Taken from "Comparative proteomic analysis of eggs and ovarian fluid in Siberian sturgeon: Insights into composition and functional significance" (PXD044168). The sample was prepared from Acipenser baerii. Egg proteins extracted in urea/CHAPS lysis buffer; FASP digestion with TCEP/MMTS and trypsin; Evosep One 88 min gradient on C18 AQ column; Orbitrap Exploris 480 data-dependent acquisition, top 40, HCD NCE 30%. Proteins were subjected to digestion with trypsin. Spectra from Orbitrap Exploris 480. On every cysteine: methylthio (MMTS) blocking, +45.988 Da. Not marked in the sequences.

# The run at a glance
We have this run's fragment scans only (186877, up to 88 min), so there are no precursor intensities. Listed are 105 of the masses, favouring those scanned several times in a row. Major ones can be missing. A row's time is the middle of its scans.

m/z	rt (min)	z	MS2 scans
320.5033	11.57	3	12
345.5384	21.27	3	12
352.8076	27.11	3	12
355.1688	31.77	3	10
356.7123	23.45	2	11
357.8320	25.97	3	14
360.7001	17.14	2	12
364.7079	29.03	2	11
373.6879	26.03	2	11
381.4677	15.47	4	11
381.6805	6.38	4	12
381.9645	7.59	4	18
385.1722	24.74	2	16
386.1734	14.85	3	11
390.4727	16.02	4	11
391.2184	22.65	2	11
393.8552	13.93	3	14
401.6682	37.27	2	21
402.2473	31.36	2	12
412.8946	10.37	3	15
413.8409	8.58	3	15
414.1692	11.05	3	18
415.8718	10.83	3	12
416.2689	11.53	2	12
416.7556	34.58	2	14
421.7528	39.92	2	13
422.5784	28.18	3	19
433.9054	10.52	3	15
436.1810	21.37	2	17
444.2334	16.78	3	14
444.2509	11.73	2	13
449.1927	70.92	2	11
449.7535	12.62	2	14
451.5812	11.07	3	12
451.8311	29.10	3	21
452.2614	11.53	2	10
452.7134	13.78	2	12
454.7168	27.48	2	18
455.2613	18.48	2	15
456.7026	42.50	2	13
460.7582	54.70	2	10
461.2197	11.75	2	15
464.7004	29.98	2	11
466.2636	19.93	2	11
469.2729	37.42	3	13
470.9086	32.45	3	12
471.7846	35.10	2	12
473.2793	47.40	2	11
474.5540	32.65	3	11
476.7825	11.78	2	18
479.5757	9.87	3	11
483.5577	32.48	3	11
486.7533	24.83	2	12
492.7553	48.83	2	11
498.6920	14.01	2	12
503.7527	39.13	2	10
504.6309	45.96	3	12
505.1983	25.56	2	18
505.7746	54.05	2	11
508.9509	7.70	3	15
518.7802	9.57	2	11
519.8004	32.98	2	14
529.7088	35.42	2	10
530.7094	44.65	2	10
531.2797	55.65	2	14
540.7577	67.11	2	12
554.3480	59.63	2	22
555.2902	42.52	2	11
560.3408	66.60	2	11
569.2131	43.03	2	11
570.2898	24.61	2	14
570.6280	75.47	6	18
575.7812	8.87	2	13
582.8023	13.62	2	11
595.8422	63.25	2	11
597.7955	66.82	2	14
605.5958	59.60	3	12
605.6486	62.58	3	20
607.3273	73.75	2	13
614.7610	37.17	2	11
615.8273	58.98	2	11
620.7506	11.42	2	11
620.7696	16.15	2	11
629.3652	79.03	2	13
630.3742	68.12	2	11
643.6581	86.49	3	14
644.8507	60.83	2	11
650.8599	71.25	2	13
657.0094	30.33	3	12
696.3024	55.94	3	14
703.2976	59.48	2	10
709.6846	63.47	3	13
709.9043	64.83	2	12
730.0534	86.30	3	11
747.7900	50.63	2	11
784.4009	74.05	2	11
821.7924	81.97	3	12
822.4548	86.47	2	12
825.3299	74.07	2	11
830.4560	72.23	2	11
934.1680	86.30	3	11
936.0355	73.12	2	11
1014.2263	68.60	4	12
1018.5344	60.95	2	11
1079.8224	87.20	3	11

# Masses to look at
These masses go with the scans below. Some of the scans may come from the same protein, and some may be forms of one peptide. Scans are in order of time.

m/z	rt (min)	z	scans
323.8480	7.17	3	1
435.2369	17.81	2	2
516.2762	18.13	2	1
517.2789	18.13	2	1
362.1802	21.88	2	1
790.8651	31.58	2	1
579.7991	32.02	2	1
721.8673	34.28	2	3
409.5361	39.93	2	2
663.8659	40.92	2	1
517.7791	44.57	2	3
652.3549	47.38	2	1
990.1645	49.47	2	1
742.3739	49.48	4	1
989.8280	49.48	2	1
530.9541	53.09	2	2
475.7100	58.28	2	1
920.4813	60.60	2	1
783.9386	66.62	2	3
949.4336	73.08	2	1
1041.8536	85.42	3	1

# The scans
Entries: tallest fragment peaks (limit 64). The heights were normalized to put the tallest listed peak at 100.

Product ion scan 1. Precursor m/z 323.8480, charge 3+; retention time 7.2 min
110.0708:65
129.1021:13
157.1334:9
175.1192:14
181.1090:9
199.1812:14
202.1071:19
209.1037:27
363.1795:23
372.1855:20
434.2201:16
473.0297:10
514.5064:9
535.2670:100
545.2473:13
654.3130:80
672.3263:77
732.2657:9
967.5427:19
Peak annotations:
175.1192 y1 +R
434.2201 y3 +QM
535.2670 y4 +T
672.3263 y5 +H
372.1855 y6++ +A
654.3130 y5-H2O
363.1795 y6-H2O++
199.1812 a2
181.1090 int AH-CO
209.1037 int AH
110.0708 imm H
Suggested sequence: ILAHTQMR - 95%

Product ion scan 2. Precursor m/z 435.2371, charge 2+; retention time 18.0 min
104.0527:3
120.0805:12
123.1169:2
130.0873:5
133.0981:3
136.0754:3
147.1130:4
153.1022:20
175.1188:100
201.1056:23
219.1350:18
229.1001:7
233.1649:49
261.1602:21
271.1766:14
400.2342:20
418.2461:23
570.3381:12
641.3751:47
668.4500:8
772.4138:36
Peak annotations:
175.1188 y1 +R
570.3381 y5
641.3751 y6 +A
772.4138 y7 +M
229.1001 b2 +PM
201.1056 a2
104.0527 imm M
Suggested sequence: PMAGQLPR - 99%

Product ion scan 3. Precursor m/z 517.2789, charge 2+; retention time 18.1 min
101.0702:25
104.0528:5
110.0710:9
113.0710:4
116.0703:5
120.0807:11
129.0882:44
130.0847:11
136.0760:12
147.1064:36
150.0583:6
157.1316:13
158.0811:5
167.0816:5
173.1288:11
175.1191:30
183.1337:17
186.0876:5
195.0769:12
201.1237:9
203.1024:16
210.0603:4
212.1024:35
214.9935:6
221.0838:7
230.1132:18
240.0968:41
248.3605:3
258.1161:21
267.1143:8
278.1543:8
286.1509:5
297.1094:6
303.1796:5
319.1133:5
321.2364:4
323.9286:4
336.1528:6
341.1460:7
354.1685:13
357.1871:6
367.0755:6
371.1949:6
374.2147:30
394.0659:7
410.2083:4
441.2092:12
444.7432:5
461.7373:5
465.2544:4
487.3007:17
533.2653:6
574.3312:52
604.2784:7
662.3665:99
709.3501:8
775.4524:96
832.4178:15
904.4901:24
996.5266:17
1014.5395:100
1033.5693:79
Peak annotations:
175.1191 y1 +R
303.1796 y2 +Q
374.2147 y3 +A
487.3007 y4 +I
574.3312 y5 +S
371.1949 b3 +QEL
286.1509 y2-NH3
357.1871 y3-NH3
240.0968 b2-H2O
354.1685 b3-NH3
101.0702 a1
230.1132 a2
Suggested sequence: QELSSIAQR via the M+2 peak - 99%

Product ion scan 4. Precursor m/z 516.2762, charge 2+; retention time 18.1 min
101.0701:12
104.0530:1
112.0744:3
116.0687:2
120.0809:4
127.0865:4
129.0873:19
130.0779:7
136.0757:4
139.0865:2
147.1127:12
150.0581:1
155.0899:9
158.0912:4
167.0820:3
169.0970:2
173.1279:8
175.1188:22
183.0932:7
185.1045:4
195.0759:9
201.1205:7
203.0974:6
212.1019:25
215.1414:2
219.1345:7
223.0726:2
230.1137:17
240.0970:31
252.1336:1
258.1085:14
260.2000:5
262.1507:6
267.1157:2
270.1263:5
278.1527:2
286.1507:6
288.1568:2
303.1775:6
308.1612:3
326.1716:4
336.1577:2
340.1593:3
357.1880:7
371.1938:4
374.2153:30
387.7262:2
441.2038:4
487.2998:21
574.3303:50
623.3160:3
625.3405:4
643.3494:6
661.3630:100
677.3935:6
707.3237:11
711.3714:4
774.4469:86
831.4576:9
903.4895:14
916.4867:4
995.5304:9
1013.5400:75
Peak annotations:
175.1188 y1 +R
303.1775 y2 +Q
374.2153 y3 +A
487.2998 y4 +I
574.3303 y5 +S
661.3630 y6 +S
774.4469 y7 +L
387.7262 y7++
903.4895 y8 +E
258.1085 b2 +QE
371.1938 b3 +L
158.0912 y1-NH3
286.1507 y2-NH3
357.1880 y3-NH3
643.3494 y6-H2O
240.0970 b2-H2O
711.3714 b7-H2O
101.0701 a1
230.1137 a2
288.1568 int LSS
Suggested sequence: QELSSIAQR - 99%

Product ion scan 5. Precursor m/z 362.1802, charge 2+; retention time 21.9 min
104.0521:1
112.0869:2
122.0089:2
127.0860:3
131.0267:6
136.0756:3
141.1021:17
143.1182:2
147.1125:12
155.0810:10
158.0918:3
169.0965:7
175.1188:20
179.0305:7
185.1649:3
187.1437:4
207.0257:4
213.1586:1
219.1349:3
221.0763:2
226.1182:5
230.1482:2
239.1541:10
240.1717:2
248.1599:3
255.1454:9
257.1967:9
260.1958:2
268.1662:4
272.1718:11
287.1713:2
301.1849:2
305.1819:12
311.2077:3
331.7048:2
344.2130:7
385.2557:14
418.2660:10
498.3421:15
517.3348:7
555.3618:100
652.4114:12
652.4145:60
Peak annotations:
147.1125 y1 +K
248.1599 y2 +T
305.1819 y3 +G
418.2660 y4 +I
517.3348 y5 +V
207.0257 b2 +GC
230.1482 y2-H2O
287.1713 y3-H2O
179.0305 a2
Suggested sequence: GCVIGTK - 90%

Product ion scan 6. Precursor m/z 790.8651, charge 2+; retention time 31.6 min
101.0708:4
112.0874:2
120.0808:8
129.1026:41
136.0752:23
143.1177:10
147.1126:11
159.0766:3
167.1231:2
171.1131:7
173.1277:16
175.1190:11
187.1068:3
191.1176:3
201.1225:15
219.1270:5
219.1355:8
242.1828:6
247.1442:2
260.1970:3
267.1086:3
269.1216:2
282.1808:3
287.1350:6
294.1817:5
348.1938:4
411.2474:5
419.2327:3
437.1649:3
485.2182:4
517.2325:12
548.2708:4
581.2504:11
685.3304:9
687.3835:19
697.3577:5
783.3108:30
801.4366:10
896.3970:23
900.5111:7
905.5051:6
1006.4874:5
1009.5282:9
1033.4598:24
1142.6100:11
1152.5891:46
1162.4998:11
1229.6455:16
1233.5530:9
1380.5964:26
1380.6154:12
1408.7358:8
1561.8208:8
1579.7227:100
Peak annotations:
175.1190 y1 +R
581.2504 y4 +ECK
783.3108 y6 +SD
896.3970 y7 +I
1033.4598 y8 +H
517.2325 y8++
1162.4998 y9 +E
1233.5530 y10 +A
1380.5964 y11 +F
201.1225 b2 +TV
348.1938 b3 +F
419.2327 b4 +A
548.2708 b5 +E
685.3304 b6 +H
173.1277 a2
485.2182 int FAEH
112.0874 imm R-NH3
120.0808 imm F
Suggested sequence: TVFAEHISDECKR - 99%

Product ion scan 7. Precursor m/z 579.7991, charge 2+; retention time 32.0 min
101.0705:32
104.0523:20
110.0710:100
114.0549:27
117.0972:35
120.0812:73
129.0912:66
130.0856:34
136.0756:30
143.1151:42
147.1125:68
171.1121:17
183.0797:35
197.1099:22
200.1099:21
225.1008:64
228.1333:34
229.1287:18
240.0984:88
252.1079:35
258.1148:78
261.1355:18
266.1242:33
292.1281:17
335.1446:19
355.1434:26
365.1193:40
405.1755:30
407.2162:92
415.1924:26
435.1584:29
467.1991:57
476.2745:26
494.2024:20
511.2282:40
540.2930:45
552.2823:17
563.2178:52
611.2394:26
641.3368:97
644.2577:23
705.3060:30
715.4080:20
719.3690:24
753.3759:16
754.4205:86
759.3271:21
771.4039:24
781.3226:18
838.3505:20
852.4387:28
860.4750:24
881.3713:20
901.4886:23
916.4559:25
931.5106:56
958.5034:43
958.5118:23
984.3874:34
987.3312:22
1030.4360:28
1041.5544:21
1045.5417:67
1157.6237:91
Peak annotations:
147.1125 y1 +K
540.2930 y4 +HQQ
641.3368 y5 +T
754.4205 y6 +L
901.4886 y7 +F
958.5118 y8 +G
1045.5417 y9 +S
114.0549 b1 +(+42.01)-A
405.1755 b4 +SGF
130.0856 y1-NH3
240.0984 b3-H2O
292.1281 int SGF
101.0705 imm Q
110.0710 imm H
120.0812 imm F
Suggested sequence: (+42.01)-ASGFLTHQQK - 99%

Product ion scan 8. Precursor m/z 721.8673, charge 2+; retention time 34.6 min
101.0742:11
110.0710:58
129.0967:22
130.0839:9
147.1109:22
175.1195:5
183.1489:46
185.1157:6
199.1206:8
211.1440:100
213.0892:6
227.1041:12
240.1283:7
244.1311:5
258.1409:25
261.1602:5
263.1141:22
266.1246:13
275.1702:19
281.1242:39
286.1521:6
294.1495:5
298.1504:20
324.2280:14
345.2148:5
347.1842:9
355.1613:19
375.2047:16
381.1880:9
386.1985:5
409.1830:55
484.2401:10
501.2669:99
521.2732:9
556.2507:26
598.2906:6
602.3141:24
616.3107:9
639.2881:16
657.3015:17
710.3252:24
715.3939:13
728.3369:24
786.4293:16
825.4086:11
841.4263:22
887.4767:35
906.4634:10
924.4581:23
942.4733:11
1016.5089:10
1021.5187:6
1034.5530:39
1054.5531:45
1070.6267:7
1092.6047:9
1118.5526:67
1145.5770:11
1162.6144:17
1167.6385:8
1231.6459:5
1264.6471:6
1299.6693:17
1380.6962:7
Peak annotations:
147.1109 y1 +K
275.1702 y2 +Q
501.2669 y4 +PE
602.3141 y5 +T
715.3939 y6 +L
786.4293 y7 +A
887.4767 y8 +T
1034.5530 y9 +F
1162.6144 y10 +Q
1299.6693 y11 +H
281.1242 b2 +(+42.01)-TH
409.1830 b3 +Q
556.2507 b4 +F
657.3015 b5 +T
728.3369 b6 +A
841.4263 b7 +L
942.4733 b8 +T
130.0839 y1-NH3
258.1409 y2-NH3
386.1985 y3-H2O
484.2401 y4-NH3
1145.5770 y10-NH3
263.1141 b2-H2O
639.2881 b5-H2O
710.3252 b6-H2O
924.4581 b8-H2O
1021.5187 b9-H2O
381.1880 a3
227.1041 int PE
266.1246 int HQ
355.1613 int PEQ
110.0710 imm H
Suggested sequence: (+42.01)-THQFTALTPEQK - 99%

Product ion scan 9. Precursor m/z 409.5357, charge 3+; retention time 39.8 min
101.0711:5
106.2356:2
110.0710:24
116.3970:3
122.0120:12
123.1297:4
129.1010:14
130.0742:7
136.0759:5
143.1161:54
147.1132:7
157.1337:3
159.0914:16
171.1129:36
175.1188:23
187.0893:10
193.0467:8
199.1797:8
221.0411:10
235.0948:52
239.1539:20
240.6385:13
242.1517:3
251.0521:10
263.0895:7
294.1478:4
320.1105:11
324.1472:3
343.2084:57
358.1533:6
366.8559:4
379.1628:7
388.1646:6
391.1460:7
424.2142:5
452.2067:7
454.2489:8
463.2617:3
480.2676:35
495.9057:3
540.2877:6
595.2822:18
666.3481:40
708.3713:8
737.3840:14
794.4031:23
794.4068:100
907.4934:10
Peak annotations:
175.1188 y1 +R
343.2084 y3 +PA
480.2676 y4 +H
240.6385 y4++
666.3481 y5 +W
737.3840 y6 +A
794.4068 y7 +G
907.4934 y8 +I
454.2489 y8++
171.1129 b2 +VA
320.1105 b3 +C
143.1161 a2
193.0467 int AC-CO
221.0411 int AC
235.0948 int CI-CO
242.1517 int IGA
263.0895 int CI
324.1472 int WH
391.1460 int ACIG
452.2067 int GAWH
110.0710 imm H
159.0914 imm W
Suggested sequence: VACIGAWHPAR - 99%

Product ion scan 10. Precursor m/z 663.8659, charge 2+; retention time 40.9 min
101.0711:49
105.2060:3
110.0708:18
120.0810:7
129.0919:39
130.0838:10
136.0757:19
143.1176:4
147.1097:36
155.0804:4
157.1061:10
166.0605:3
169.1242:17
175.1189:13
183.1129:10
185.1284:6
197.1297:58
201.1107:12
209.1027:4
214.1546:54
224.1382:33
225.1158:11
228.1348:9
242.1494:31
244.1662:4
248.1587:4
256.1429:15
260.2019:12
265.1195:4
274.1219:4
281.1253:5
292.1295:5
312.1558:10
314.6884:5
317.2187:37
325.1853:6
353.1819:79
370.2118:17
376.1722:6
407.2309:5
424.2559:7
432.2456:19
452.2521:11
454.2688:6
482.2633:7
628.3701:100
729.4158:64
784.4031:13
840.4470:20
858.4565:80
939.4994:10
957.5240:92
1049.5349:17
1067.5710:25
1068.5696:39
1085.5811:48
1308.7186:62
Peak annotations:
260.2019 y2 +LK
317.2187 y3 +G
432.2456 y4 +D
628.3701 y6 +PV
314.6884 y6++
729.4158 y7 +T
858.4565 y8 +E
957.5240 y9 +V
1085.5811 y10 +Q
242.1494 b2 +QL
370.2118 b3 +Q
130.0838 y1-NH3
840.4470 y8-H2O
939.4994 y9-H2O
1067.5710 y10-H2O
1068.5696 y10-NH3
224.1382 b2-H2O
353.1819 b3-NH3
452.2521 b4-NH3
1049.5349 b10-H2O
101.0711 a1
214.1546 a2
197.1297 int PV
228.1348 int QV
312.1558 int PVD
482.2633 int PVDGL
Suggested sequence: QLQVETPVDGLK - 99%

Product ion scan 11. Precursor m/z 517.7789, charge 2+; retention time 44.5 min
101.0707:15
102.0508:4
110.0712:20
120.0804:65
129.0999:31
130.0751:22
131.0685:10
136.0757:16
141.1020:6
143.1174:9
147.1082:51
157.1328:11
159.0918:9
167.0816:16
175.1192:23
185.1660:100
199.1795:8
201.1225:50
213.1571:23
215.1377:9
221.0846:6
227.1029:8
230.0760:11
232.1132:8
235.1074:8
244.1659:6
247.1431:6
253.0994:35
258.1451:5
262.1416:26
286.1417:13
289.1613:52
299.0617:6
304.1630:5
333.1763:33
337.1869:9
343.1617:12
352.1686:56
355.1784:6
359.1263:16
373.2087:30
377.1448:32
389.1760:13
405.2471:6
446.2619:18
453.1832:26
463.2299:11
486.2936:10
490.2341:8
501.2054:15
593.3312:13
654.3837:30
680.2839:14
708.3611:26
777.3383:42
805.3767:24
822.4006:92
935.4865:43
Peak annotations:
262.1416 y2 +DK
333.1763 y3 +A
446.2619 y4 +L
593.3312 y5 +F
708.3611 y6 +D
822.4006 y7 +N
935.4865 y8 +L
213.1571 b2 +VL
805.3767 y7-NH3
185.1660 a2
343.1617 int LND
377.1448 int NDF
490.2341 int LNDF
120.0804 imm F
Suggested sequence: VLNDFLADK - 99%

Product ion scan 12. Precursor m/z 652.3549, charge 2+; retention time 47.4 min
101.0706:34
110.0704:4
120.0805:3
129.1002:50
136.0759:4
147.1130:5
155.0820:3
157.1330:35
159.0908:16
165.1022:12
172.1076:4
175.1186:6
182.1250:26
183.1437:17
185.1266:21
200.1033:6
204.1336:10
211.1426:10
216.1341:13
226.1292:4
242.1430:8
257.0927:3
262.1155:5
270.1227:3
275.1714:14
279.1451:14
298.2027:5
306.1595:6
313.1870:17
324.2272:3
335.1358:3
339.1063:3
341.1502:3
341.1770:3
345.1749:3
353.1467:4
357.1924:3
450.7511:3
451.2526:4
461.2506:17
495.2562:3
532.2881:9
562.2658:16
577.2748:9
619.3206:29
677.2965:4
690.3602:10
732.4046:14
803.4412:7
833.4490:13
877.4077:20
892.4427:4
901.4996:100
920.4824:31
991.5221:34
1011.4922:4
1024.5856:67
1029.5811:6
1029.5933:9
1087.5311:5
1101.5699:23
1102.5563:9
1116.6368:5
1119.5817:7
Peak annotations:
147.1130 y1 +K
204.1336 y2 +G
275.1714 y3 +A
461.2506 y4 +W
532.2881 y5 +A
619.3206 y6 +S
732.4046 y7 +L
833.4490 y8 +T
920.4824 y9 +S
991.5221 y10 +A
1119.5817 y11 +Q
185.1266 b2 +AL
313.1870 b3 +Q
1101.5699 y11-H2O
1102.5563 y11-NH3
157.1330 a2
101.0706 imm Q
159.0908 imm W
Suggested sequence: ALQASTLSAWAGK - 99%

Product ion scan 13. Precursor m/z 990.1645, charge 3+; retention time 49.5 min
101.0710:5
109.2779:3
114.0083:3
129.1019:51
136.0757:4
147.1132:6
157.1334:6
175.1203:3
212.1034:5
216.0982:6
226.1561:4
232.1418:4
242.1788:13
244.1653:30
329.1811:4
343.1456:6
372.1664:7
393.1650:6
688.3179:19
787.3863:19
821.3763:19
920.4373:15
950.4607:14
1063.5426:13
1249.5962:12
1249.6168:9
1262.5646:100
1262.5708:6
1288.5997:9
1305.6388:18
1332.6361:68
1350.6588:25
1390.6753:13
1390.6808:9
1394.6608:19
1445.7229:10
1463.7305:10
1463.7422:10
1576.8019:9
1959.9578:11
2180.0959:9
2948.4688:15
Peak annotations:
147.1132 y1 +K
244.1653 y2 +P
393.1650 y3 +C
821.3763 y8
920.4373 y9 +V
1262.5708 y12 +PNM
1390.6753 y13 +K
2180.0959 y20
688.3179 b6
787.3863 b7 +V
950.4607 b8 +Y
1063.5426 b9 +L
1249.5962 b11 +EG
1350.6588 b12 +T
1463.7305 b13 +L
1576.8019 b14 +L
129.1019 y1-H2O
226.1561 y2-H2O
1332.6361 b12-H2O
1445.7229 b13-H2O
157.1334 a2
212.1034 int PN
329.1811 int VTAG
343.1456 int PNM
101.0710 imm Q
136.0757 imm Y
Suggested sequence: ALNDHHVYLEGTLLKPNMVTAGQACPK via the M+2 peak - 99%

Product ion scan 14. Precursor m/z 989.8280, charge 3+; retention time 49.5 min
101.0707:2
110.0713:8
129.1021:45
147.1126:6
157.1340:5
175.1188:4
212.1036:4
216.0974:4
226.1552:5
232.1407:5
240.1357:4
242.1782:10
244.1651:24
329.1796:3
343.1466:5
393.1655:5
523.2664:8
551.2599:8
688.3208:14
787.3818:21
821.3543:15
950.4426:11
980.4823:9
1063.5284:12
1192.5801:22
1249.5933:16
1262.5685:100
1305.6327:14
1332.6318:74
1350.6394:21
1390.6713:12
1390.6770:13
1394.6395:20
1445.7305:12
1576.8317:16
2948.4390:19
Peak annotations:
147.1126 y1 +K
244.1651 y2 +P
393.1655 y3 +C
821.3543 y8
1262.5685 y12
1390.6713 y13 +K
551.2599 b5
688.3208 b6 +H
787.3818 b7 +V
950.4426 b8 +Y
1063.5284 b9 +L
1192.5801 b10 +E
1249.5933 b11 +G
1350.6394 b12 +T
1576.8317 b14 +LL
129.1021 y1-H2O
226.1552 y2-H2O
523.2664 b9-H2O++
1332.6318 b12-H2O
1445.7305 b13-H2O
157.1340 a2
212.1036 int PN
329.1796 int VTAG
101.0707 imm Q
110.0713 imm H
Suggested sequence: ALNDHHVYLEGTLLKPNMVTAGQACPK via the M+1 peak - 99%

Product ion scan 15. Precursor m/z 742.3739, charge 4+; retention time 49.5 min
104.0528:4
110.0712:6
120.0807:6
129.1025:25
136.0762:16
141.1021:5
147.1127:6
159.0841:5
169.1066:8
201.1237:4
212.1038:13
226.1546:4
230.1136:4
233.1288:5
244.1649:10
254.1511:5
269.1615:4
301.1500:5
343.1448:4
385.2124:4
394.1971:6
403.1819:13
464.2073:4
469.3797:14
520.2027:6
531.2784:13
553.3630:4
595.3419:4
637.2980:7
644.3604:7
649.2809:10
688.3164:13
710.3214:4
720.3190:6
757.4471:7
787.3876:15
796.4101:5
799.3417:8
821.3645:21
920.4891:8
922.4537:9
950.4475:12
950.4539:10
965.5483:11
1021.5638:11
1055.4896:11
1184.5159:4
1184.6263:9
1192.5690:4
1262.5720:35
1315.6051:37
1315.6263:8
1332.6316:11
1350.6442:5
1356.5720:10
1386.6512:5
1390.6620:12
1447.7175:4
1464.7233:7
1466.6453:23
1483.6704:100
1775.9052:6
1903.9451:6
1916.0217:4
Peak annotations:
147.1127 y1 +K
244.1649 y2 +P
649.2809 y6
720.3190 y7 +A
821.3645 y8 +T
1262.5720 y12
1390.6620 y13 +K
1903.9451 y18
688.3164 b6
230.1136 b6+++
787.3876 b7 +V
394.1971 b7++
950.4475 b8 +Y
1192.5690 b10 +LE
1350.6442 b12 +GT
1916.0217 b17
129.1025 y1-H2O
226.1546 y2-H2O
1332.6316 b12-H2O
922.4537 a8
343.1448 int PNM
104.0528 imm M
110.0712 imm H
136.0762 imm Y
Suggested sequence: ALNDHHVYLEGTLLKPNMVTAGQACPK - 99%

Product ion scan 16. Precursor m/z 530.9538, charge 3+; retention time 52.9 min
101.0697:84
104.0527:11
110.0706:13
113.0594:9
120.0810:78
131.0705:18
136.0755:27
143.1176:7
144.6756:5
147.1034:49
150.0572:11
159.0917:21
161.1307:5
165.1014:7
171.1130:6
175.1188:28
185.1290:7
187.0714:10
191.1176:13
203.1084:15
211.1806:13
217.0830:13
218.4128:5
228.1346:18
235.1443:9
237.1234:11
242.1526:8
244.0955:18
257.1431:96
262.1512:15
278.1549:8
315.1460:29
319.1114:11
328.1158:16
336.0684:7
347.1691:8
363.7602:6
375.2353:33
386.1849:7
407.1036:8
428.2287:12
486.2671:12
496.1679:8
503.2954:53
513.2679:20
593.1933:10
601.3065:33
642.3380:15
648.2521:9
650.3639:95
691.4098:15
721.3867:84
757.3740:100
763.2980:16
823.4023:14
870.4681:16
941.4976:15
Peak annotations:
175.1188 y1 +R
262.1512 y2 +S
375.2353 y3 +L
503.2954 y4 +Q
650.3639 y5 +F
642.3380 b6
757.3740 b7 +D
870.4681 b8 +I
941.4976 b9 +A
486.2671 y4-NH3
185.1290 int IA
242.1526 int QL
347.1691 int AFQ
101.0697 imm Q
120.0810 imm F
Suggested sequence: KLEAAEDIAFQLSR - 99%

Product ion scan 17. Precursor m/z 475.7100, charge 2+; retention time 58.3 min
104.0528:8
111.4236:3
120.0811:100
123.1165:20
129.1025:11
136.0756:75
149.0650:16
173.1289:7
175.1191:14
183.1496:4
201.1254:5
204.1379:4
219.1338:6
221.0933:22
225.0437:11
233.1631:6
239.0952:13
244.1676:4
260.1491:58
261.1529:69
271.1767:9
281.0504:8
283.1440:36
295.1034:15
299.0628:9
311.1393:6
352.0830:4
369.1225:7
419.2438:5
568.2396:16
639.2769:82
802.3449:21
Peak annotations:
175.1191 y1 +R
419.2438 y3 +ML
568.2396 y4 +C
639.2769 y5 +A
802.3449 y6 +Y
311.1393 b2 +FY
271.1767 y2-NH3
283.1440 a2
352.0830 int ACM
104.0528 imm M
120.0811 imm F
136.0756 imm Y
Suggested sequence: FYACMLR via the M+1 peak - 99%

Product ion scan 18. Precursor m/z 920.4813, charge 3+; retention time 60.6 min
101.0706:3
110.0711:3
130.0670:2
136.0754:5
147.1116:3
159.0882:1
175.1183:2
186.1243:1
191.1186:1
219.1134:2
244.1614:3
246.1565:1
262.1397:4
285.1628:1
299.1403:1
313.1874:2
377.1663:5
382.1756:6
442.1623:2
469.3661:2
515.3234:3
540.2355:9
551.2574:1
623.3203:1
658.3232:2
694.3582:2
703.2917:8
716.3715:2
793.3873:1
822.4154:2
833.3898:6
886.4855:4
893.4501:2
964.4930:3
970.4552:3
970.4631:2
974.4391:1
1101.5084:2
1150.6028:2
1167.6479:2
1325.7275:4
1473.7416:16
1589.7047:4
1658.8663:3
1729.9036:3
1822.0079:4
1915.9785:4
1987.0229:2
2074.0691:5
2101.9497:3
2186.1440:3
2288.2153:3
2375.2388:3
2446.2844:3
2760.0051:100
Peak annotations:
175.1183 y1 +R
623.3203 y5
694.3582 y6 +A
822.4154 y7 +Q
893.4501 y8 +A
964.4930 y9 +A
1473.7416 y14
1658.8663 y16 +GK
1729.9036 y17 +A
1915.9785 y18 +W
1987.0229 y19 +A
2074.0691 y20 +S
2288.2153 y22 +TL
2375.2388 y23 +S
2446.2844 y24 +A
313.1874 b3 +ALQ
101.0706 imm Q
Suggested sequence: ALQASTLSAWAGKPGNLQAAQAAFTER via the M+1 peak - 99%

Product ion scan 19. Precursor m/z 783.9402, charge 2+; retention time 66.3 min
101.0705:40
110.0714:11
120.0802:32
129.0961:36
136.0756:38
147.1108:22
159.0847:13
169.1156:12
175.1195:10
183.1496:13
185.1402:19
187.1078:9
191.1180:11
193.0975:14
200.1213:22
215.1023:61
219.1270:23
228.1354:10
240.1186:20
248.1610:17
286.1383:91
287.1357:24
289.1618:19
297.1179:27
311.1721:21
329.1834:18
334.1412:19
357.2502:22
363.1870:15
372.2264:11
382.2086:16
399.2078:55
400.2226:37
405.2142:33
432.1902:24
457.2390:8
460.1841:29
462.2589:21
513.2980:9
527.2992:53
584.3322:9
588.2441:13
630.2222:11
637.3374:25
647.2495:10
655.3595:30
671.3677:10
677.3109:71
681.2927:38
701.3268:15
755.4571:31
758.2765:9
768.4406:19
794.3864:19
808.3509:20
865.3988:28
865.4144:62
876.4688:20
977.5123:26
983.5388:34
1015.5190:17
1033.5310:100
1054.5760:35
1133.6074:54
Peak annotations: none made
Suggested sequence: no peptide assigned

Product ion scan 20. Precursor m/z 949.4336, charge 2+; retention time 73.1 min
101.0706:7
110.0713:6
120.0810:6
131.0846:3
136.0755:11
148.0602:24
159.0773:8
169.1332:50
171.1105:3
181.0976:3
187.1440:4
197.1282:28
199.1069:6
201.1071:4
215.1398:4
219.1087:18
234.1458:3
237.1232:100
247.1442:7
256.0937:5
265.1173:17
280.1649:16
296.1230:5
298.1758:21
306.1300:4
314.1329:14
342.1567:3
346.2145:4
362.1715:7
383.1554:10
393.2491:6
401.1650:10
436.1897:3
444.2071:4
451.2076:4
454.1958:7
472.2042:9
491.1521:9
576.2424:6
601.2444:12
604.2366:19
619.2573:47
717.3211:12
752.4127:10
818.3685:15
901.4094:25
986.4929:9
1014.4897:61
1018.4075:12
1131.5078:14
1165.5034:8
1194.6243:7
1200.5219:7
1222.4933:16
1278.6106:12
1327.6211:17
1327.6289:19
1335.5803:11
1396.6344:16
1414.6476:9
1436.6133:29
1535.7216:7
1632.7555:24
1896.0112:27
Peak annotations: none made
Suggested sequence: no reliable match

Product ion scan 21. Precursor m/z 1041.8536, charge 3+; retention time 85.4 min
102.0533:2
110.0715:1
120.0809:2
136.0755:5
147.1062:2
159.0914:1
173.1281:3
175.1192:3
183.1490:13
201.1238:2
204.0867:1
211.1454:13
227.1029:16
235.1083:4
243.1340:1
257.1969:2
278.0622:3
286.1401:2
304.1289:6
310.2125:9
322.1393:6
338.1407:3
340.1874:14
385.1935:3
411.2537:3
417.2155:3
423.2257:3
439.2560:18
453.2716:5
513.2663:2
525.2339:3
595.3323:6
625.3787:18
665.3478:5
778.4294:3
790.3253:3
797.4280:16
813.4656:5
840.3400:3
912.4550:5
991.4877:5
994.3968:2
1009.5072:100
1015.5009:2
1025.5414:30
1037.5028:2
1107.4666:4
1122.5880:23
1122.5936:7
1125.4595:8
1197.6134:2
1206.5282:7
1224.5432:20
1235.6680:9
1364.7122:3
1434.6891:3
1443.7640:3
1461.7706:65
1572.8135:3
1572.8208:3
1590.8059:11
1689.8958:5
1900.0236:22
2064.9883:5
Peak annotations:
175.1192 y1 +R
625.3787 y5
797.4280 y7 +GD
912.4550 y8 +D
1009.5072 y9 +P
1122.5880 y10 +L
1235.6680 y11 +I
1364.7122 y12 +E
1461.7706 y13 +P
1590.8059 y14 +E
1689.8958 y15 +V
1900.0236 y17 +PI
235.1083 b2 +YA
322.1393 b3 +S
840.3400 b7
1125.4595 b10 +N(+0.98)GL
1224.5432 b11 +V
1434.6891 b13 +PI
991.4877 y9-H2O
1443.7640 y13-H2O
1572.8135 y14-H2O
304.1289 b3-H2O
417.2155 b4-H2O
1107.4666 b10-H2O
1206.5282 b11-H2O
173.1281 int SI-CO
183.1490 int PI-CO
201.1238 int SI
211.1454 int PI
227.1029 int EP
243.1340 int EI
278.0622 int CQ
286.1401 int N(+0.98)GL
310.2125 int LVP
340.1874 int PEI
439.2560 int PIVE
453.2716 int PEIL
665.3478 int PIVEPE
110.0715 imm H
136.0755 imm Y
Suggested sequence: YASICQQN(+0.98)GLVPIVEPEILPDGDHSLLR - 95%

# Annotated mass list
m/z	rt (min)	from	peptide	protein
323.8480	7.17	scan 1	ILAHTQMR	RPL3
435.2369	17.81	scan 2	PMAGQLPR	Prohibitin (A0A662YMN1)
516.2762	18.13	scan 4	QELSSIAQR	aldob
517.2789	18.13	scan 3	QELSSIAQR via the M+2 peak	aldob
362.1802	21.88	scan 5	GCVIGTK	RPL3
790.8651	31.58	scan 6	TVFAEHISDECKR	RPL3
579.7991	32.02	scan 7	(+42.01)-ASGFLTHQQK	NADH dehydrogenase [ubiquinone] 1 beta subcomplex subunit 9 (A0A444V6U0)
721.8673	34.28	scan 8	(+42.01)-THQFTALTPEQK	aldob
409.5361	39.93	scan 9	VACIGAWHPAR	RPL3
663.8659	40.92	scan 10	QLQVETPVDGLK	NADH dehydrogenase [ubiquinone] 1 beta subcomplex subunit 9 (A0A444V6U0)
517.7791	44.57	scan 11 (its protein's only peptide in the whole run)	VLNDFLADK	EEF1B2 (rests on one peptide)
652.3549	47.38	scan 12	ALQASTLSAWAGK	aldob
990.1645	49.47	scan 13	ALNDHHVYLEGTLLKPNMVTAGQACPK via the M+2 peak	aldob
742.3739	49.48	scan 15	ALNDHHVYLEGTLLKPNMVTAGQACPK	aldob
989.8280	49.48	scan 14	ALNDHHVYLEGTLLKPNMVTAGQACPK via the M+1 peak	aldob
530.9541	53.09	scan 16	KLEAAEDIAFQLSR	Prohibitin (A0A662YMN1)
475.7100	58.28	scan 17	FYACMLR via the M+1 peak	NADH dehydrogenase [ubiquinone] 1 beta subcomplex subunit 9 (A0A444V6U0)
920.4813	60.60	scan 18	ALQASTLSAWAGKPGNLQAAQAAFTER via the M+1 peak	aldob
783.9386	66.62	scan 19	not assigned	-
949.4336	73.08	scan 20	not assigned	-
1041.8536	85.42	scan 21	YASICQQN(+0.98)GLVPIVEPEILPDGDHSLLR	aldob

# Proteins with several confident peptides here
- Scans 1, 5, 6 and 9: 4 peptides of Large ribosomal subunit protein uL3 (RPL3, A0A2Z4EEU0, Acipenser baerii). These scans cover residues 75-87, 133-140, 222-232 and 306-312 of its 373 residues.
- Scans 2 and 16: 2 peptides of Prohibitin (EOD39_13947, A0A662YMN1, Acipenser ruthenus). These scans cover residues 97-104 and 239-252 of its 271 residues.
- Scans 3, 4, 8, 12, 13, 14, 15, 18 and 21: 6 peptides of Fructose-bisphosphate aldolase (aldob, A0AAD8CH28, Acipenser oxyrinchus). These scans cover residues 2-22, 171-198, 213-239 and 302-328 of its 361 residues.
- Scans 7, 10 and 17: 3 peptides of NADH dehydrogenase [ubiquinone] 1 beta subcomplex subunit 9 (EOD39_16147, A0A444V6U0, Acipenser ruthenus). These scans cover residues 2-11, 35-41 and 249-260 of its 289 residues.